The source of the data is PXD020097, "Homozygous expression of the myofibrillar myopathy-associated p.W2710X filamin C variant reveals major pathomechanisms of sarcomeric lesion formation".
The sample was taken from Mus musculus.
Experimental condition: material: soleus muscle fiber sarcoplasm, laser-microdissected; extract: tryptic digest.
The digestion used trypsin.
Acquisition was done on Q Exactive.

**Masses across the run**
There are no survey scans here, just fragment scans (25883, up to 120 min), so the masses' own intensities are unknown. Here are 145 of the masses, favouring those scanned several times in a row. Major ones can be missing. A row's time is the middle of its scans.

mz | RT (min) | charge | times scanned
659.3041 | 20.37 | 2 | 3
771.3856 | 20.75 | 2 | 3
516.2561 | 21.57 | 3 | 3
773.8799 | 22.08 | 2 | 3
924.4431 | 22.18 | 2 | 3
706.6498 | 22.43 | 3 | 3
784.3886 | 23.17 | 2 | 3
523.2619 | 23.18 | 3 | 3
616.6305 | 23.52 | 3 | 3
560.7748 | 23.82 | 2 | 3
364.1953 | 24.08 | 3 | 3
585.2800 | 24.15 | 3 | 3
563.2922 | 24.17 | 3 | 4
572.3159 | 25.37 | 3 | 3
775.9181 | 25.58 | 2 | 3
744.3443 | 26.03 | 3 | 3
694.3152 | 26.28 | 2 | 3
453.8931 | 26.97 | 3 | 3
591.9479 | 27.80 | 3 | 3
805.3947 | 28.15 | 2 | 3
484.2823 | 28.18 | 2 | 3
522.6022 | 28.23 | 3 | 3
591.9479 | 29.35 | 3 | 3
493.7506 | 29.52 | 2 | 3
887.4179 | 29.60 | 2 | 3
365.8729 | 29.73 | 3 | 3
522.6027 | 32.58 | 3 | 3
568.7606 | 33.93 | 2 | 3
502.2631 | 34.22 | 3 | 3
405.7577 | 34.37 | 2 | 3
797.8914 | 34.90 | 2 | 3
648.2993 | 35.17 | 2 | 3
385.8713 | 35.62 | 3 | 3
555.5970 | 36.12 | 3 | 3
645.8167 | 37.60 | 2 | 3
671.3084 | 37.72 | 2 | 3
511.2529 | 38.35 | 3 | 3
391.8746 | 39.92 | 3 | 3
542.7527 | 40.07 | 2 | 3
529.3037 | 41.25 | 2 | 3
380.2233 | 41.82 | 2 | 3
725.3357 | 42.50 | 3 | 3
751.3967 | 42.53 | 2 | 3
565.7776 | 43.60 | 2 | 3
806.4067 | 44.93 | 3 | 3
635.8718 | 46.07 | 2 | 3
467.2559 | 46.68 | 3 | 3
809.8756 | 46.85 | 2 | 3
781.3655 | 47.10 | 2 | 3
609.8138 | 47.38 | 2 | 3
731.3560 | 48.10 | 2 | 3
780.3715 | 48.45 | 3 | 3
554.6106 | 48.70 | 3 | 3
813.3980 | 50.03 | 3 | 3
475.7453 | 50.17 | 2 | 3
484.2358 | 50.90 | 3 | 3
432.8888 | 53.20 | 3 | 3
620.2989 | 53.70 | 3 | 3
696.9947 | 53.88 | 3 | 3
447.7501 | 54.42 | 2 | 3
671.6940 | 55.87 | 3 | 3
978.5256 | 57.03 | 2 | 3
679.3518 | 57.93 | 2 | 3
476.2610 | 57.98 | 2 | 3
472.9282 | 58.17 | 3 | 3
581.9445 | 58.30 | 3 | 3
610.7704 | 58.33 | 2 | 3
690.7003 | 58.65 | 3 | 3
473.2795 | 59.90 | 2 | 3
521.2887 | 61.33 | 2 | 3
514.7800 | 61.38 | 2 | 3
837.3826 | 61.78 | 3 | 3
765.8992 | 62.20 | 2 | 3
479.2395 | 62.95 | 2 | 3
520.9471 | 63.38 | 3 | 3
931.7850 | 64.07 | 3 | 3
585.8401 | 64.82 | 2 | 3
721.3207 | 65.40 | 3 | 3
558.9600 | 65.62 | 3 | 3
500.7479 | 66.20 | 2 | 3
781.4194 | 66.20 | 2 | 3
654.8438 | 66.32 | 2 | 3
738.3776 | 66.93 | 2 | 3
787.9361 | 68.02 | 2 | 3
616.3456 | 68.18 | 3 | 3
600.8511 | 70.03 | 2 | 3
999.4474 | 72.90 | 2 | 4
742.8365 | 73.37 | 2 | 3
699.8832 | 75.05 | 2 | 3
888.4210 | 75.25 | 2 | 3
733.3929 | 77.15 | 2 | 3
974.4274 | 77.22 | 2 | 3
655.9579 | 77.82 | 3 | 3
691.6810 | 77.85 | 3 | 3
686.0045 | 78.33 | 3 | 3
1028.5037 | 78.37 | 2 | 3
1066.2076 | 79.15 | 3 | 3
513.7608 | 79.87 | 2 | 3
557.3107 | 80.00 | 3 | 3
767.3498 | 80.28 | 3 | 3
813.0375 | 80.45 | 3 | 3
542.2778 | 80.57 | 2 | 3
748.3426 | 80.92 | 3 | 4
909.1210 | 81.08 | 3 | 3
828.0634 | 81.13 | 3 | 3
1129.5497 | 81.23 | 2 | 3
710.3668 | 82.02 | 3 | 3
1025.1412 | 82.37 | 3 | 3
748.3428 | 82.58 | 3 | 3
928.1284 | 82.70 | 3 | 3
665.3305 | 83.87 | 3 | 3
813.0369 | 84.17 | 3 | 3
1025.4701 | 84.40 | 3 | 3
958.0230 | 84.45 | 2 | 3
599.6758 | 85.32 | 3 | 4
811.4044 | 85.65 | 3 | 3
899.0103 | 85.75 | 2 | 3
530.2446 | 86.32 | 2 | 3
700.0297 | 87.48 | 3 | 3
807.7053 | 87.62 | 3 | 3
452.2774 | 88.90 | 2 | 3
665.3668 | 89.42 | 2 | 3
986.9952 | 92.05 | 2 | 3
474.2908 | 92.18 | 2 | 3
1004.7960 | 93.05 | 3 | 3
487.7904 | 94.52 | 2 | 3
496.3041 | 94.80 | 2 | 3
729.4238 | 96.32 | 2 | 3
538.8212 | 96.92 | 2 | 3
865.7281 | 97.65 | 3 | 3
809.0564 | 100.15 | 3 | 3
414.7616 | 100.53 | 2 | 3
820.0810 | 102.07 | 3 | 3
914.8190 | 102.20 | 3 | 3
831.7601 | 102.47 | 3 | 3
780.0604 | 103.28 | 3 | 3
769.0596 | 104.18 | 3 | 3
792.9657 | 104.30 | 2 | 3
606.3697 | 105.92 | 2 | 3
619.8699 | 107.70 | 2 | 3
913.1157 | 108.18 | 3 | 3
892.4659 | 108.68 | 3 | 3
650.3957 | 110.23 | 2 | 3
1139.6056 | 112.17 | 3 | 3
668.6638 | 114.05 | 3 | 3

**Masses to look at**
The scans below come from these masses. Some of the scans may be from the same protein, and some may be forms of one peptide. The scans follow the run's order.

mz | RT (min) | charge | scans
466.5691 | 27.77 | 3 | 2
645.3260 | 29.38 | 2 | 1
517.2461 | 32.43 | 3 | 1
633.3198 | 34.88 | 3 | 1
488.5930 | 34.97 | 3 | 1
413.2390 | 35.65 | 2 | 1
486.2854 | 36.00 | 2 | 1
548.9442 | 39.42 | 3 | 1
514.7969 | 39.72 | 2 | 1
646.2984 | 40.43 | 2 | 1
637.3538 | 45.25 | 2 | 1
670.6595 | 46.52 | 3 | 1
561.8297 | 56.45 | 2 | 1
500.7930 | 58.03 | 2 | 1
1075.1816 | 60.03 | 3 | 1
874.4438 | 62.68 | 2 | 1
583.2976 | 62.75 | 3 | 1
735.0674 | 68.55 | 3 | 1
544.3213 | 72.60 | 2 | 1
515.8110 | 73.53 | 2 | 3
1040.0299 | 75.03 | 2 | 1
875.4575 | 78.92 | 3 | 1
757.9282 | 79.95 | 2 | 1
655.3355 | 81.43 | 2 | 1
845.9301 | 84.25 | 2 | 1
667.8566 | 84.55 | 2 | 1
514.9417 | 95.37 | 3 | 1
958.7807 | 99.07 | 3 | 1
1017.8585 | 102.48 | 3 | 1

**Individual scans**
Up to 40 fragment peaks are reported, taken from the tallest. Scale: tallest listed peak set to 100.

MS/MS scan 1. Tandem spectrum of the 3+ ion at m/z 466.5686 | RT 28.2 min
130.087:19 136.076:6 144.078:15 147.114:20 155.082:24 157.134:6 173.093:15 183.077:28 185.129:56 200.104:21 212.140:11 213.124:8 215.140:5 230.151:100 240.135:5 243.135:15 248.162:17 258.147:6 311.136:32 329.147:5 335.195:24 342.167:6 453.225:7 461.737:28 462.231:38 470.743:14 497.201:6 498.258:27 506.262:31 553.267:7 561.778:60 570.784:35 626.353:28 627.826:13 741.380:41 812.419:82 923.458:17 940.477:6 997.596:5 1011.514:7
Sequences that fit:
1. [+57.0215]-SLEAQADKYSTK - 70%
From: Tropomyosin beta chain (Tpm2, P58774), if the peptide is right
Assigned peaks: 147.114 -> y1; 248.162 -> y2; 335.195 -> y3; 498.258 -> y4; 626.353 -> y5; 741.380 -> y6; 812.419 -> y7; 940.477 -> y8; 470.743 -> y8++; 1011.514 -> y9; 506.262 -> y9++; 570.784 -> y10++; 258.147 -> b2; 130.087 -> y1-NH3; 923.458 -> y8-NH3; 461.737 -> y8-H2O++; 462.231 -> y8-NH3++; 561.778 -> y10-H2O++; 240.135 -> b2-H2O; 230.151 -> a2; 200.104 -> internal-AQ; 215.140 -> internal-LE-CO; 243.135 -> internal-LE; 311.136 -> internal-EAQ-H2O; 329.147 -> internal-EAQ; 136.076 -> imm. Y

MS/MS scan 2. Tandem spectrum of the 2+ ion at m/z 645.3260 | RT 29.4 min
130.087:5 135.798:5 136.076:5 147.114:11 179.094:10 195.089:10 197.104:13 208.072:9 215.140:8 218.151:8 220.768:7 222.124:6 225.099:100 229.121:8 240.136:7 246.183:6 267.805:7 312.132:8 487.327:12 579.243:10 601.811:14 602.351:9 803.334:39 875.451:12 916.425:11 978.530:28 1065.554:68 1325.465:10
Sequences that fit:
1. SHSGK[+27.9949]YDLQVK - 85%
From: Myosin-binding protein C, slow-type (Mybpc1, Q6P6L5)
Assigned peaks: 147.114 -> y1; 246.183 -> y2; 487.327 -> y4; 602.351 -> y5; 978.530 -> y8; 1065.554 -> y9; 601.811 -> y10++; 225.099 -> b2; 312.132 -> b3; 803.334 -> b7; 916.425 -> b8; 130.087 -> y1-NH3; 197.104 -> a2; 229.121 -> internal-DL; 136.076 -> imm. Y

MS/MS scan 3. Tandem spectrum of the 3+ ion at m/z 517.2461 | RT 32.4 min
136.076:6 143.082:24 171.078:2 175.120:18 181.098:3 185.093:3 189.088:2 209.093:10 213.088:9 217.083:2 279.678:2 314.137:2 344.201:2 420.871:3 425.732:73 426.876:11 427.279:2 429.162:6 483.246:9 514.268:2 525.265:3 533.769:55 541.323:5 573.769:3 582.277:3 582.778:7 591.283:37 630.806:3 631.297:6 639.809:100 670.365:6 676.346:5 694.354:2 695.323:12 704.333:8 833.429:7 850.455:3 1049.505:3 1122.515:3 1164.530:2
Sequences that fit:
1. AAEPDTDYENLRR - 99%
From: Ryanodine receptor 1 (Ryr1, E9PZQ0)
Assigned peaks: 175.120 -> y1; 279.678 -> y4++; 344.201 -> y5++; 850.455 -> y6; 425.732 -> y6++; 483.246 -> y7++; 533.769 -> y8++; 591.283 -> y9++; 639.809 -> y10++; 426.876 -> y10+++; 704.333 -> y11++; 143.082 -> b2; 427.279 -> y3-NH3; 541.323 -> y4-NH3; 670.365 -> y5-NH3; 833.429 -> y6-NH3; 1049.505 -> y8-NH3; 1164.530 -> y9-NH3; 582.277 -> y9-H2O++; 630.806 -> y10-H2O++; 631.297 -> y10-NH3++; 695.323 -> y11-H2O++; 185.093 -> internal-PD-CO; 189.088 -> internal-DT-CO; 213.088 -> internal-PD; 217.083 -> internal-DT; 314.137 -> internal-PDT; 429.162 -> internal-PDTD; 136.076 -> imm. Y

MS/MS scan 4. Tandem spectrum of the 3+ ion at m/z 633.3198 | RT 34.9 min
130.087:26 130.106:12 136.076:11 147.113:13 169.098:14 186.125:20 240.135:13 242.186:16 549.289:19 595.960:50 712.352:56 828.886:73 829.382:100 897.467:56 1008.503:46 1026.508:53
Sequences that fit:
1. LKGTEDEVEK[+57.0215]YSESVK - 35%
From: Tropomyosin beta chain (Tpm2, P58774), if the peptide is right
Assigned peaks: 147.113 -> y1; 549.289 -> y5; 712.352 -> y6; 897.467 -> y7; 1026.508 -> y8; 828.886 -> y14++; 242.186 -> b2; 130.087 -> y1-NH3; 1008.503 -> y8-H2O; 186.125 -> internal-KG; 136.076 -> imm. Y; 829.382 -> y14++ isotope

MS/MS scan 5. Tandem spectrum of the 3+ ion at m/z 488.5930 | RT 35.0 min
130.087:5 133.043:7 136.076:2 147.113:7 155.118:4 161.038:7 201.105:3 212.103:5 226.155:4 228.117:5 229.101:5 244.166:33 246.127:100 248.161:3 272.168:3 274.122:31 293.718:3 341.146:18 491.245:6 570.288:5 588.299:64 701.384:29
Sequences that fit: not identified

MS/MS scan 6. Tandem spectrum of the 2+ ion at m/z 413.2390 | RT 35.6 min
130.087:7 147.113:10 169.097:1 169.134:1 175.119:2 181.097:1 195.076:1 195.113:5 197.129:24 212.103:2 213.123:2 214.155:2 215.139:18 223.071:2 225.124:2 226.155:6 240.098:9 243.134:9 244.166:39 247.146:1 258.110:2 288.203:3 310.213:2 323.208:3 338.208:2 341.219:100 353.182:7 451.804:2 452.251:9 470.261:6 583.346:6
Sequences that fit:
1. EIIEPPK - 99%
From: Myosin-binding protein C, slow-type (Mybpc1, Q6P6L5)
Assigned peaks: 147.113 -> y1; 244.166 -> y2; 341.219 -> y3; 470.261 -> y4; 583.346 -> y5; 243.134 -> b2; 130.087 -> y1-NH3; 226.155 -> y2-H2O; 323.208 -> y3-H2O; 452.251 -> y4-H2O; 225.124 -> b2-H2O; 338.208 -> b3-H2O; 215.139 -> a2; 195.113 -> internal-PP

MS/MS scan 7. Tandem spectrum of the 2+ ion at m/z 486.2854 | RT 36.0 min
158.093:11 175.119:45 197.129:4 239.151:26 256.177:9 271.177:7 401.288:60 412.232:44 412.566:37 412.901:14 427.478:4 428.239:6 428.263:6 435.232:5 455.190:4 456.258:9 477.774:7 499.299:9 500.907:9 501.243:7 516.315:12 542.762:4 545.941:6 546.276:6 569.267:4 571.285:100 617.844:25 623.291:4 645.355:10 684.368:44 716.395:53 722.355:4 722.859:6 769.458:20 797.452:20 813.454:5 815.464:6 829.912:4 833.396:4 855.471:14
Sequences that fit:
1. VRAEDLLR - 99%
From: Myosin-binding protein C, slow-type (Mybpc1, Q6P6L5)
Assigned peaks: 175.119 -> y1; 401.288 -> y3; 516.315 -> y4; 645.355 -> y5; 716.395 -> y6; 256.177 -> b2; 456.258 -> b4; 571.285 -> b5; 684.368 -> b6; 797.452 -> b7; 158.093 -> y1-NH3; 271.177 -> y2-NH3; 855.471 -> y7-NH3; 428.239 -> y7-NH3++; 239.151 -> b2-NH3; 428.263 -> a4; 769.458 -> a7; 477.774 -> precursor-NH3++

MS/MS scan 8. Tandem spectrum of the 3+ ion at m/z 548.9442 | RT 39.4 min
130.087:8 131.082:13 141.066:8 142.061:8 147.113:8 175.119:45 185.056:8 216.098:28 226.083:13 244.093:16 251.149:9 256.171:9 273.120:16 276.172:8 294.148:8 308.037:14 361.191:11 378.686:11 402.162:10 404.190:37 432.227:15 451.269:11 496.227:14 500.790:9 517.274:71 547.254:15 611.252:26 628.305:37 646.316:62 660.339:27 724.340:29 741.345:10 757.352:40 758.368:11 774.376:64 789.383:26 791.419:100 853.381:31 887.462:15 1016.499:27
Sequences that fit:
1. [+57.0215]-TNEKVELQELNDR - 70%
From: Desmin (Des, P31001) (or a close relative), if the peptide is right
Assigned peaks: 175.119 -> y1; 404.190 -> y3; 517.274 -> y4; 646.316 -> y5; 774.376 -> y6; 887.462 -> y7; 1016.499 -> y8; 273.120 -> b2; 402.162 -> b3; 758.368 -> b6; 628.305 -> y5-H2O; 757.352 -> y6-NH3; 378.686 -> y6-H2O++; 741.345 -> b6-NH3; 131.082 -> a1; 216.098 -> internal-NE-CO; 226.083 -> internal-NE-H2O; 244.093 -> internal-NE

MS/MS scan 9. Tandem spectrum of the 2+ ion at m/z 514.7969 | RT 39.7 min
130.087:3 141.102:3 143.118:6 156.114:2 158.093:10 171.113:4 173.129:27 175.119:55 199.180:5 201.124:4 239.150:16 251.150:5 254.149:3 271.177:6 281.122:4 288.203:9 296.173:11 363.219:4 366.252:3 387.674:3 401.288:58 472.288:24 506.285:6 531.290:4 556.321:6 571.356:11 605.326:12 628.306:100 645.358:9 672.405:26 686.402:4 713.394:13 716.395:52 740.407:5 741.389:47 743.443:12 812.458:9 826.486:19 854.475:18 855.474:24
Compared with scan 7, the neutral mass is about 57.02 Da heavier. Shared peaks include scan 7's y1, y3, y5 and y6. Moved by the same mass: scan 7's b5 to 628.306, b6 to 741.389, b7 to 854.475.
Sequences that fit:
1. [+57.0215]-VRAEDLLR - 70%
From: Myosin-binding protein C, slow-type (Mybpc1, Q6P6L5), if the peptide is right
Assigned peaks: 175.119 -> y1; 288.203 -> y2; 401.288 -> y3; 645.358 -> y5; 716.395 -> y6; 628.306 -> b5; 741.389 -> b6; 854.475 -> b7; 158.093 -> y1-NH3; 271.177 -> y2-NH3; 855.474 -> y7-NH3; 296.173 -> b2-NH3; 713.394 -> a6; 506.285 -> precursor-NH3++

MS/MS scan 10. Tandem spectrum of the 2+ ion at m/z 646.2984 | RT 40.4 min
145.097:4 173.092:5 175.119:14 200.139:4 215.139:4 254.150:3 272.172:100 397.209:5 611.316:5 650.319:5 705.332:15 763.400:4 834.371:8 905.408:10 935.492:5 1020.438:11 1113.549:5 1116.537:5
Sequences that fit:
1. ATVDAEGNFDPR - 99%
From: Ryanodine receptor 1 (Ryr1, E9PZQ0)
Assigned peaks: 175.119 -> y1; 272.172 -> y2; 705.332 -> y6; 834.371 -> y7; 173.092 -> b2; 905.408 -> b9; 1020.438 -> b10; 254.150 -> b3-H2O; 145.097 -> a2

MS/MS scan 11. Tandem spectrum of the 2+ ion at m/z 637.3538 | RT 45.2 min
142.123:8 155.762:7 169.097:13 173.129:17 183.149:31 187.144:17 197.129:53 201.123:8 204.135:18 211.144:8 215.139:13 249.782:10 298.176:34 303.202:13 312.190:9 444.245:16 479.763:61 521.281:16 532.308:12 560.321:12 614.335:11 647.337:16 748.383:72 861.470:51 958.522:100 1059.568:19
Sequences that fit: no confident match

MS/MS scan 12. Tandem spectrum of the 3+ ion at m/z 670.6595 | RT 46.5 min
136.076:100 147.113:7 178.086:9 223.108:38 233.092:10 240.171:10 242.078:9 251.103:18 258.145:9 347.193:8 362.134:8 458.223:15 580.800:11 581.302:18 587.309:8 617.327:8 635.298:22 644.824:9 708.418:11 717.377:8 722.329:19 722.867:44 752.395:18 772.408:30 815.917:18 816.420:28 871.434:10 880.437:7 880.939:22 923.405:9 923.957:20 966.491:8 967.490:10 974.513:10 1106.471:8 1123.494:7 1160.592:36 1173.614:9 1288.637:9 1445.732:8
Sequences that fit:
1. YSESVK[+27.9949]DAQEKLEQAEK - 90%
From: Tropomyosin beta chain (Tpm2, P58774)
Assigned peaks: 147.113 -> y1; 347.193 -> y3; 717.377 -> y6; 974.513 -> y8; 1173.614 -> y10; 587.309 -> y10++; 1288.637 -> y11; 644.824 -> y11++; 722.867 -> y12++; 772.408 -> y13++; 815.917 -> y14++; 880.437 -> y15++; 923.957 -> y16++; 251.103 -> b2; 722.329 -> b6; 258.145 -> y2-H2O; 458.223 -> y4-NH3; 871.434 -> y15-H2O++; 233.092 -> b2-H2O; 362.134 -> b3-H2O; 223.108 -> a2; 136.076 -> imm. Y; 816.420 -> y14++ isotope

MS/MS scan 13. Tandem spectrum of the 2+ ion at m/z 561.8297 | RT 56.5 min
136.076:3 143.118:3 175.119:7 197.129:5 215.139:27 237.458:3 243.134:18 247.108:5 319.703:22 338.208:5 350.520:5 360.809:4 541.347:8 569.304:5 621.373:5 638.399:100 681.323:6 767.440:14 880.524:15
Against scan 6, this peptide measures about 297.18 Da heavier. Shared peaks include that scan's b2. Shifted by that mass: that scan's y2 to 541.347 (y4 here), y3 to 638.399 (y5 here), y4 to 767.440 (y6 here), y5 to 880.524 (y7 here).
Sequences that fit:
1. EIIEPPK[+27.9949]IR - 85%
From: Myosin-binding protein C, slow-type (Mybpc1, Q6P6L5)
Assigned peaks: 175.119 -> y1; 541.347 -> y4; 638.399 -> y5; 319.703 -> y5++; 767.440 -> y6; 880.524 -> y7; 243.134 -> b2; 621.373 -> y5-NH3; 338.208 -> b3-H2O; 215.139 -> a2

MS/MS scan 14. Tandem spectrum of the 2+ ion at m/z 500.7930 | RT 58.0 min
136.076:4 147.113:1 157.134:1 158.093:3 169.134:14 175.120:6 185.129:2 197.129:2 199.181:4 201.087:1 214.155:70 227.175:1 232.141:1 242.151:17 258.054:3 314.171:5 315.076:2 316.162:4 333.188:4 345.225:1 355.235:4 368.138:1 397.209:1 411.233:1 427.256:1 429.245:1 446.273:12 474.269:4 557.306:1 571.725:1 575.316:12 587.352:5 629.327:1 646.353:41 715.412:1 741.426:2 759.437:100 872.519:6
Sequences that fit:
1. QILQGE[+57.0215]KK - 30%
2. QILQGEK[+57.0215]K - 30%
These differ only in where the modification sits.
From: Signal transducer and transcription activator 6 (Stat6, P52633), if the peptide is right
Assigned peaks for the first candidate: 147.113 -> y1; 646.353 -> y5; 759.437 -> y6; 872.519 -> y7; 242.151 -> b2; 355.235 -> b3; 629.327 -> y5-NH3; 741.426 -> y6-H2O; 214.155 -> a2; 199.181 -> internal-IL-CO; 227.175 -> internal-IL

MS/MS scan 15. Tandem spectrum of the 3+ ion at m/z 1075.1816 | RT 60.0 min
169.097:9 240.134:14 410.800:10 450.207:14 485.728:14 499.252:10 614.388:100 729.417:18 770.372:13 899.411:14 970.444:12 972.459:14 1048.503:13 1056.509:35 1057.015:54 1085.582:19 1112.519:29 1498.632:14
Sequences that fit:
1. [+42.0106]-AQKEEAAEAAAPASQNGDDLENLEDPEKLK - 90%
From: C->U-editing enzyme APOBEC-2 (Apobec2, Q9WV35)
Assigned peaks: 614.388 -> y5; 729.417 -> y6; 1085.582 -> y9; 972.459 -> y17++; 1056.509 -> y19++; 499.252 -> b4; 770.372 -> b7; 899.411 -> b8; 450.207 -> b8++; 970.444 -> b9; 485.728 -> b9++; 1112.519 -> b11; 169.097 -> internal-AP; 240.134 -> internal-AAP; 1057.015 -> y19++ isotope

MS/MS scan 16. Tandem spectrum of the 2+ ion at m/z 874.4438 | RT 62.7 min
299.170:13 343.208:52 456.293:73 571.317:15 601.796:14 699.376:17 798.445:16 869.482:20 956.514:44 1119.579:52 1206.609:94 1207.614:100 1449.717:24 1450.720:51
Sequences that fit:
1. VAQGWSYSAVQDIPAR - 99%
From: Ryanodine receptor 1 (Ryr1, E9PZQ0)
Assigned peaks: 343.208 -> y3; 456.293 -> y4; 571.317 -> y5; 699.376 -> y6; 798.445 -> y7; 869.482 -> y8; 956.514 -> y9; 1119.579 -> y10; 1206.609 -> y11; 1449.717 -> y13; 299.170 -> b3; 1207.614 -> y11 isotope

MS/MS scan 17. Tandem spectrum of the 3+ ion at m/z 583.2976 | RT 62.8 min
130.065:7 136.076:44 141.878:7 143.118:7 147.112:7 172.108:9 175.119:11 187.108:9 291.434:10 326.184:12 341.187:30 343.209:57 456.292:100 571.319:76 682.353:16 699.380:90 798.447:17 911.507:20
Same neutral mass as scan 16, in a different charge state and at about the same time. Shared peaks include that scan's y3, y4, y5, y6 and y7.
Sequences that fit:
1. VAQGWSYSAVQDIPAR - 90%
From: Ryanodine receptor 1 (Ryr1, E9PZQ0)
Assigned peaks: 175.119 -> y1; 343.209 -> y3; 172.108 -> y3++; 456.292 -> y4; 571.319 -> y5; 699.380 -> y6; 798.447 -> y7; 326.184 -> y3-NH3; 682.353 -> y6-NH3; 341.187 -> y6-H2O++; 143.118 -> a2; 136.076 -> imm. Y

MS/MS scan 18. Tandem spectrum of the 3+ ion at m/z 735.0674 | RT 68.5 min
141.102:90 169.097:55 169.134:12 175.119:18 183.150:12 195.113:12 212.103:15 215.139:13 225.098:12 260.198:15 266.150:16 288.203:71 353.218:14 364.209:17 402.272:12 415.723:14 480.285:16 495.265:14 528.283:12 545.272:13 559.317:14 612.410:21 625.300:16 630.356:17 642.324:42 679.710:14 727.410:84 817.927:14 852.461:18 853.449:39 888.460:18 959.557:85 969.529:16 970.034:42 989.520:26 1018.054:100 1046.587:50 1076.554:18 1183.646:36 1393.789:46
Sequences that fit:
1. APPPVAYNPIHSPSYPLAAIK - 90%
From: Synaptopodin-2 (Synpo2, Q91YE8)
Assigned peaks: 260.198 -> y2; 402.272 -> y4; 612.410 -> y6; 959.557 -> y9; 480.285 -> y9++; 1046.587 -> y10; 1183.646 -> y11; 1393.789 -> y13; 969.529 -> y18++; 1018.054 -> y19++; 169.097 -> b2; 266.150 -> b3; 141.102 -> a2; 195.113 -> internal-PP; 212.103 -> internal-NP; 225.098 -> internal-HS; 353.218 -> internal-PLAA; 528.283 -> internal-PPVAY; 545.272 -> internal-PVAYN; 642.324 -> internal-PPVAYN

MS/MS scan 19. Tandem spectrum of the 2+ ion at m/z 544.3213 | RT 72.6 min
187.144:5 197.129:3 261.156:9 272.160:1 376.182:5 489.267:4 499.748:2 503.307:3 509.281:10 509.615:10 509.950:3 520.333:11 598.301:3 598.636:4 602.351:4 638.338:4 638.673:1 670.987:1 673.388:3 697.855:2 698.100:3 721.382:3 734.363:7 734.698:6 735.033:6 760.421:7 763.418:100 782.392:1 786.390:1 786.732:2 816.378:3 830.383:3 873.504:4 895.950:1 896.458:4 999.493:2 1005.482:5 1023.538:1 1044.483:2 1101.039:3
Sequences that fit:
1. LTLSALLDGK[+57.0215] - 30%
From: Non-selective voltage-gated ion channel VDAC1 (Vdac1, Q60932) (or a close relative), if the peptide is right
Assigned peaks: 261.156 -> y2; 376.182 -> y3; 489.267 -> y4; 602.351 -> y5; 673.388 -> y6; 760.421 -> y7; 873.504 -> y8; 197.129 -> b2-H2O; 187.144 -> a2

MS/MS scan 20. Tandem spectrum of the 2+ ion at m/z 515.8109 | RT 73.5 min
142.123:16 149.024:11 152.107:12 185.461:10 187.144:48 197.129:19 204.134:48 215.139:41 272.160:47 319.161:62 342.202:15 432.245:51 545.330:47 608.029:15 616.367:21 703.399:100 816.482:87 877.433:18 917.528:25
Sequences that fit:
1. LTLSALLDGK - 50%
2. LTLSALIDGK - 50%
I/L variants: identical fragment masses.
From: Non-selective voltage-gated ion channel VDAC1 (Vdac1, Q60932) (or a close relative)
Assigned peaks for the first candidate: 204.134 -> y2; 319.161 -> y3; 432.245 -> y4; 545.330 -> y5; 616.367 -> y6; 703.399 -> y7; 816.482 -> y8; 917.528 -> y9; 215.139 -> b2; 197.129 -> b2-H2O; 187.144 -> a2; 272.160 -> internal-LSA; 342.202 -> internal-LLD

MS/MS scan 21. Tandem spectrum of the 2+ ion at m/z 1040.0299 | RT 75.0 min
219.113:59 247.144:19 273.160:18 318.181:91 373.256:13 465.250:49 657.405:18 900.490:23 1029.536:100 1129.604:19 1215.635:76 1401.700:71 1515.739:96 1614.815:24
Sequences that fit:
1. FAVFVNGESVEENANVVVR - 99%
From: Ryanodine receptor 1 (Ryr1, E9PZQ0)
Assigned peaks: 373.256 -> y3; 657.405 -> y6; 900.490 -> y8; 1029.536 -> y9; 1215.635 -> y11; 1401.700 -> y13; 1515.739 -> y14; 1614.815 -> y15; 219.113 -> b2; 318.181 -> b3; 465.250 -> b4; 247.144 -> internal-VF

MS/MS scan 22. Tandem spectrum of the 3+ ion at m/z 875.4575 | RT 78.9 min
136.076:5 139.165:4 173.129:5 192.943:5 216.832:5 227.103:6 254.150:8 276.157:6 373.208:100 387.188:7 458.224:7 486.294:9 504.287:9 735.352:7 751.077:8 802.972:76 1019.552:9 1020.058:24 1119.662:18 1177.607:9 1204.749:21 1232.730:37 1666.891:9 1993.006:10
Sequences that fit:
1. ATVDAEGNFDPRPVETLNVIIPEK - 90%
From: Ryanodine receptor 1 (Ryr1, E9PZQ0)
Assigned peaks: 276.157 -> y2; 373.208 -> y3; 486.294 -> y4; 802.972 -> y14++; 1019.552 -> y18++; 387.188 -> b4; 458.224 -> b5; 735.352 -> b14++; 254.150 -> b3-H2O; 227.103 -> internal-PE

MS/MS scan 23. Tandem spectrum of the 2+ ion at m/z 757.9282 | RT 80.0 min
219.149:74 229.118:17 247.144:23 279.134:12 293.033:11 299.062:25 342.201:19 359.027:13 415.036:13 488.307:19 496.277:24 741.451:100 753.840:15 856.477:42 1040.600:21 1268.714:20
Sequences that fit:
1. FVVELADPK[+27.9949]LEVK - 40%
From: Myosin-binding protein C, slow-type (Mybpc1, Q6P6L5), if the peptide is right
Assigned peaks: 488.307 -> y4; 741.451 -> y6; 856.477 -> y7; 1040.600 -> y9; 1268.714 -> y11; 247.144 -> b2; 219.149 -> a2; 229.118 -> internal-VE; 342.201 -> internal-VEL; 496.277 -> internal-PK[+27.9949]LE

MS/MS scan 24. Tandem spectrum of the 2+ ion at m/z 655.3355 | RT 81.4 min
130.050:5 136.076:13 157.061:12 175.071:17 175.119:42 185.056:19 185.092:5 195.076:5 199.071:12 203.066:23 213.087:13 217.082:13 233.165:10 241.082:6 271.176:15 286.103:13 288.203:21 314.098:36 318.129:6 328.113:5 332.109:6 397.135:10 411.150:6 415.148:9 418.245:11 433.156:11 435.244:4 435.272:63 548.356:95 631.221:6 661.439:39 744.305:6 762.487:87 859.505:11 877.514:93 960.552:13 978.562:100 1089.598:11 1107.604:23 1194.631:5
Sequences that fit:
1. N[+0.9840]SETDTIIFIR - 99%
From: Myosin-binding protein C, slow-type (Mybpc1, Q6P6L5)
Assigned peaks: 175.119 -> y1; 288.203 -> y2; 435.272 -> y3; 548.356 -> y4; 661.439 -> y5; 762.487 -> y6; 877.514 -> y7; 978.562 -> y8; 1107.604 -> y9; 1194.631 -> y10; 203.066 -> b2; 332.109 -> b3; 433.156 -> b4; 271.176 -> y2-NH3; 418.245 -> y3-NH3; 859.505 -> y7-H2O; 960.552 -> y8-H2O; 1089.598 -> y9-H2O; 185.056 -> b2-H2O; 314.098 -> b3-H2O; 415.148 -> b4-H2O; 631.221 -> b6-H2O; 744.305 -> b7-H2O; 175.071 -> a2; 199.071 -> internal-SE-H2O; 217.082 -> internal-SE; 318.129 -> internal-SET

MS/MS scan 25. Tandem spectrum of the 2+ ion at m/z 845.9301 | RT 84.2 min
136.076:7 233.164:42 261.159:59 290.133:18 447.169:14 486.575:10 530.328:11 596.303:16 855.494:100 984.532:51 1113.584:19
Sequences that fit:
1. LFMWEEPEVQAALK - 90%
From: C->U-editing enzyme APOBEC-2 (Apobec2, Q9WV35)
Assigned peaks: 530.328 -> y5; 855.494 -> y8; 984.532 -> y9; 1113.584 -> y10; 261.159 -> b2; 233.164 -> a2; 447.169 -> internal-MWE; 596.303 -> internal-PEVQAA

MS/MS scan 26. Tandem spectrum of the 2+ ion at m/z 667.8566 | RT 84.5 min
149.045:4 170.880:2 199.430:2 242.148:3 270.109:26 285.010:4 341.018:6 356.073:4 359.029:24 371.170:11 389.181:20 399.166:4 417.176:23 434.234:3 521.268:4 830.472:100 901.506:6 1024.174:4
Sequences that fit: no reliable match

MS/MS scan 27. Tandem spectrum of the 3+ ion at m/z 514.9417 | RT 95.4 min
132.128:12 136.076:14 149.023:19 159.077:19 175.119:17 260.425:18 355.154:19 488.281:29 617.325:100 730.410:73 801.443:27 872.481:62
Sequences that fit:
1. GEGGSGLLAAIEEAIR - 90%
From: Ryanodine receptor 1 (Ryr1, E9PZQ0)
Assigned peaks: 175.119 -> y1; 488.281 -> y4; 617.325 -> y5; 730.410 -> y6; 801.443 -> y7; 872.481 -> y8; 159.077 -> a2

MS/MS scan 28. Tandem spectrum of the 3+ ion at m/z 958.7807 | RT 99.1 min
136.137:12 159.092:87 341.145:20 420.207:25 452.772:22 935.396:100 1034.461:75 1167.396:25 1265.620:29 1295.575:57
Sequences that fit:
1. IMKPQDFEYIWQNFVEQEEGESK - 60%
From: C->U-editing enzyme APOBEC-2 (Apobec2, Q9WV35), if the peptide is right
Assigned peaks: 420.207 -> y4; 935.396 -> y8; 1034.461 -> y9; 1295.575 -> y11; 1265.620 -> b10; 341.145 -> internal-PQD; 159.092 -> imm. W

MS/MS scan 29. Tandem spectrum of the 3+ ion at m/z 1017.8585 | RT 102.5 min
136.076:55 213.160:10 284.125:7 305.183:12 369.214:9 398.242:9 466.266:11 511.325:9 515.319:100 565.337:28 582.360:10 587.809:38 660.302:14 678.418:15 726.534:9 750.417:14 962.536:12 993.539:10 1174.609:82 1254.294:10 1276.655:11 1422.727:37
Sequences that fit:
1. LVIANALIEDEGEYVFTPDAYNVPLSAK - 90%
From: Myosin-binding protein C, slow-type (Mybpc1, Q6P6L5)
Assigned peaks: 305.183 -> y3; 515.319 -> y5; 962.536 -> y9; 1174.609 -> y11; 587.809 -> y11++; 1422.727 -> y13; 213.160 -> b2; 511.325 -> b5; 582.360 -> b6; 565.337 -> b6-NH3; 678.418 -> b7-NH3; 284.125 -> internal-PDA; 369.214 -> internal-PLSA; 398.242 -> internal-VIAN; 660.302 -> internal-PDAYNV; 136.076 -> imm. Y

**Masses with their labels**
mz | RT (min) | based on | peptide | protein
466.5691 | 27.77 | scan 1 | [+57.0215]-SLEAQADKYSTK (uncertain) | Tpm2, if the peptide is right
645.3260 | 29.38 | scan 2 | SHSGK[+27.9949]YDLQVK | Mybpc1
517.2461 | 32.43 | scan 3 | AAEPDTDYENLRR | Ryr1
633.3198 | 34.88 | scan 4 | LKGTEDEVEK[+57.0215]YSESVK (only a guess) | Tpm2, if the peptide is right
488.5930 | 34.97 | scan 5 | unassigned | -
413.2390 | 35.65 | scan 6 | EIIEPPK | Mybpc1
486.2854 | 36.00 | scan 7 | VRAEDLLR | Mybpc1
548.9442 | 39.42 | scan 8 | [+57.0215]-TNEKVELQELNDR (uncertain) | Des (or a close relative), if the peptide is right
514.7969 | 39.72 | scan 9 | [+57.0215]-VRAEDLLR (uncertain) | Mybpc1, if the peptide is right
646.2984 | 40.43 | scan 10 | ATVDAEGNFDPR | Ryr1
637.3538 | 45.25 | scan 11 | unassigned | -
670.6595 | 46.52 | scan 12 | YSESVK[+27.9949]DAQEKLEQAEK | Tpm2
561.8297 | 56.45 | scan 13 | EIIEPPK[+27.9949]IR | Mybpc1
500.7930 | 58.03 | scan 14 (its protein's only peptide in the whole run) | QILQGE[+57.0215]KK (only a guess) | Stat6, if the peptide is right (rests on one peptide)
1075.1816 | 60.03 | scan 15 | [+42.0106]-AQKEEAAEAAAPASQNGDDLENLEDPEKLK | Apobec2
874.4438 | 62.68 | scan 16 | VAQGWSYSAVQDIPAR | Ryr1
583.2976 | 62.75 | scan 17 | VAQGWSYSAVQDIPAR | Ryr1
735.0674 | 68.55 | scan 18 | APPPVAYNPIHSPSYPLAAIK | Synpo2
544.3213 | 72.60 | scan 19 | LTLSALLDGK[+57.0215] (only a guess) | Vdac1 (or a close relative), if the peptide is right
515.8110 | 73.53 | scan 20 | LTLSALLDGK (I or L uncertain) | Vdac1 (or a close relative)
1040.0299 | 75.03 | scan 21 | FAVFVNGESVEENANVVVR | Ryr1
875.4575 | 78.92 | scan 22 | ATVDAEGNFDPRPVETLNVIIPEK | Ryr1
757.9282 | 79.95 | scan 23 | FVVELADPK[+27.9949]LEVK (only a guess) | Mybpc1, if the peptide is right
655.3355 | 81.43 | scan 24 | N[+0.9840]SETDTIIFIR | Mybpc1
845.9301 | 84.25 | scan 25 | LFMWEEPEVQAALK | Apobec2
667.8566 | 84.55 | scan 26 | unassigned | -
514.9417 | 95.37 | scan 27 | GEGGSGLLAAIEEAIR | Ryr1
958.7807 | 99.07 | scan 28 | IMKPQDFEYIWQNFVEQEEGESK (uncertain) | Apobec2, if the peptide is right
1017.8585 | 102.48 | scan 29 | LVIANALIEDEGEYVFTPDAYNVPLSAK | Mybpc1

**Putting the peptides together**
- Scans 2, 6, 7, 13, 24 and 29: 6 peptides of Myosin-binding protein C, slow-type (Mybpc1, Q6P6L5). These scans cover residues 82-89, 489-516, 815-823, 872-882 and 887-897 of its 1124 residues. Scans 9 and 23 may belong here too.
- Scans 3, 10, 16, 17, 21, 22 and 27: 6 peptides of Ryanodine receptor 1 (Ryr1, E9PZQ0). These scans cover residues 1002-1017, 1326-1338, 2338-2356, 2371-2386 and 2728-2751 of its 5035 residues.
- Scans 15 and 25: 2 peptides of C->U-editing enzyme APOBEC-2 (Apobec2, Q9WV35). These scans cover residues 2-31 and 154-167 of its 224 residues. Scan 28 may belong here too.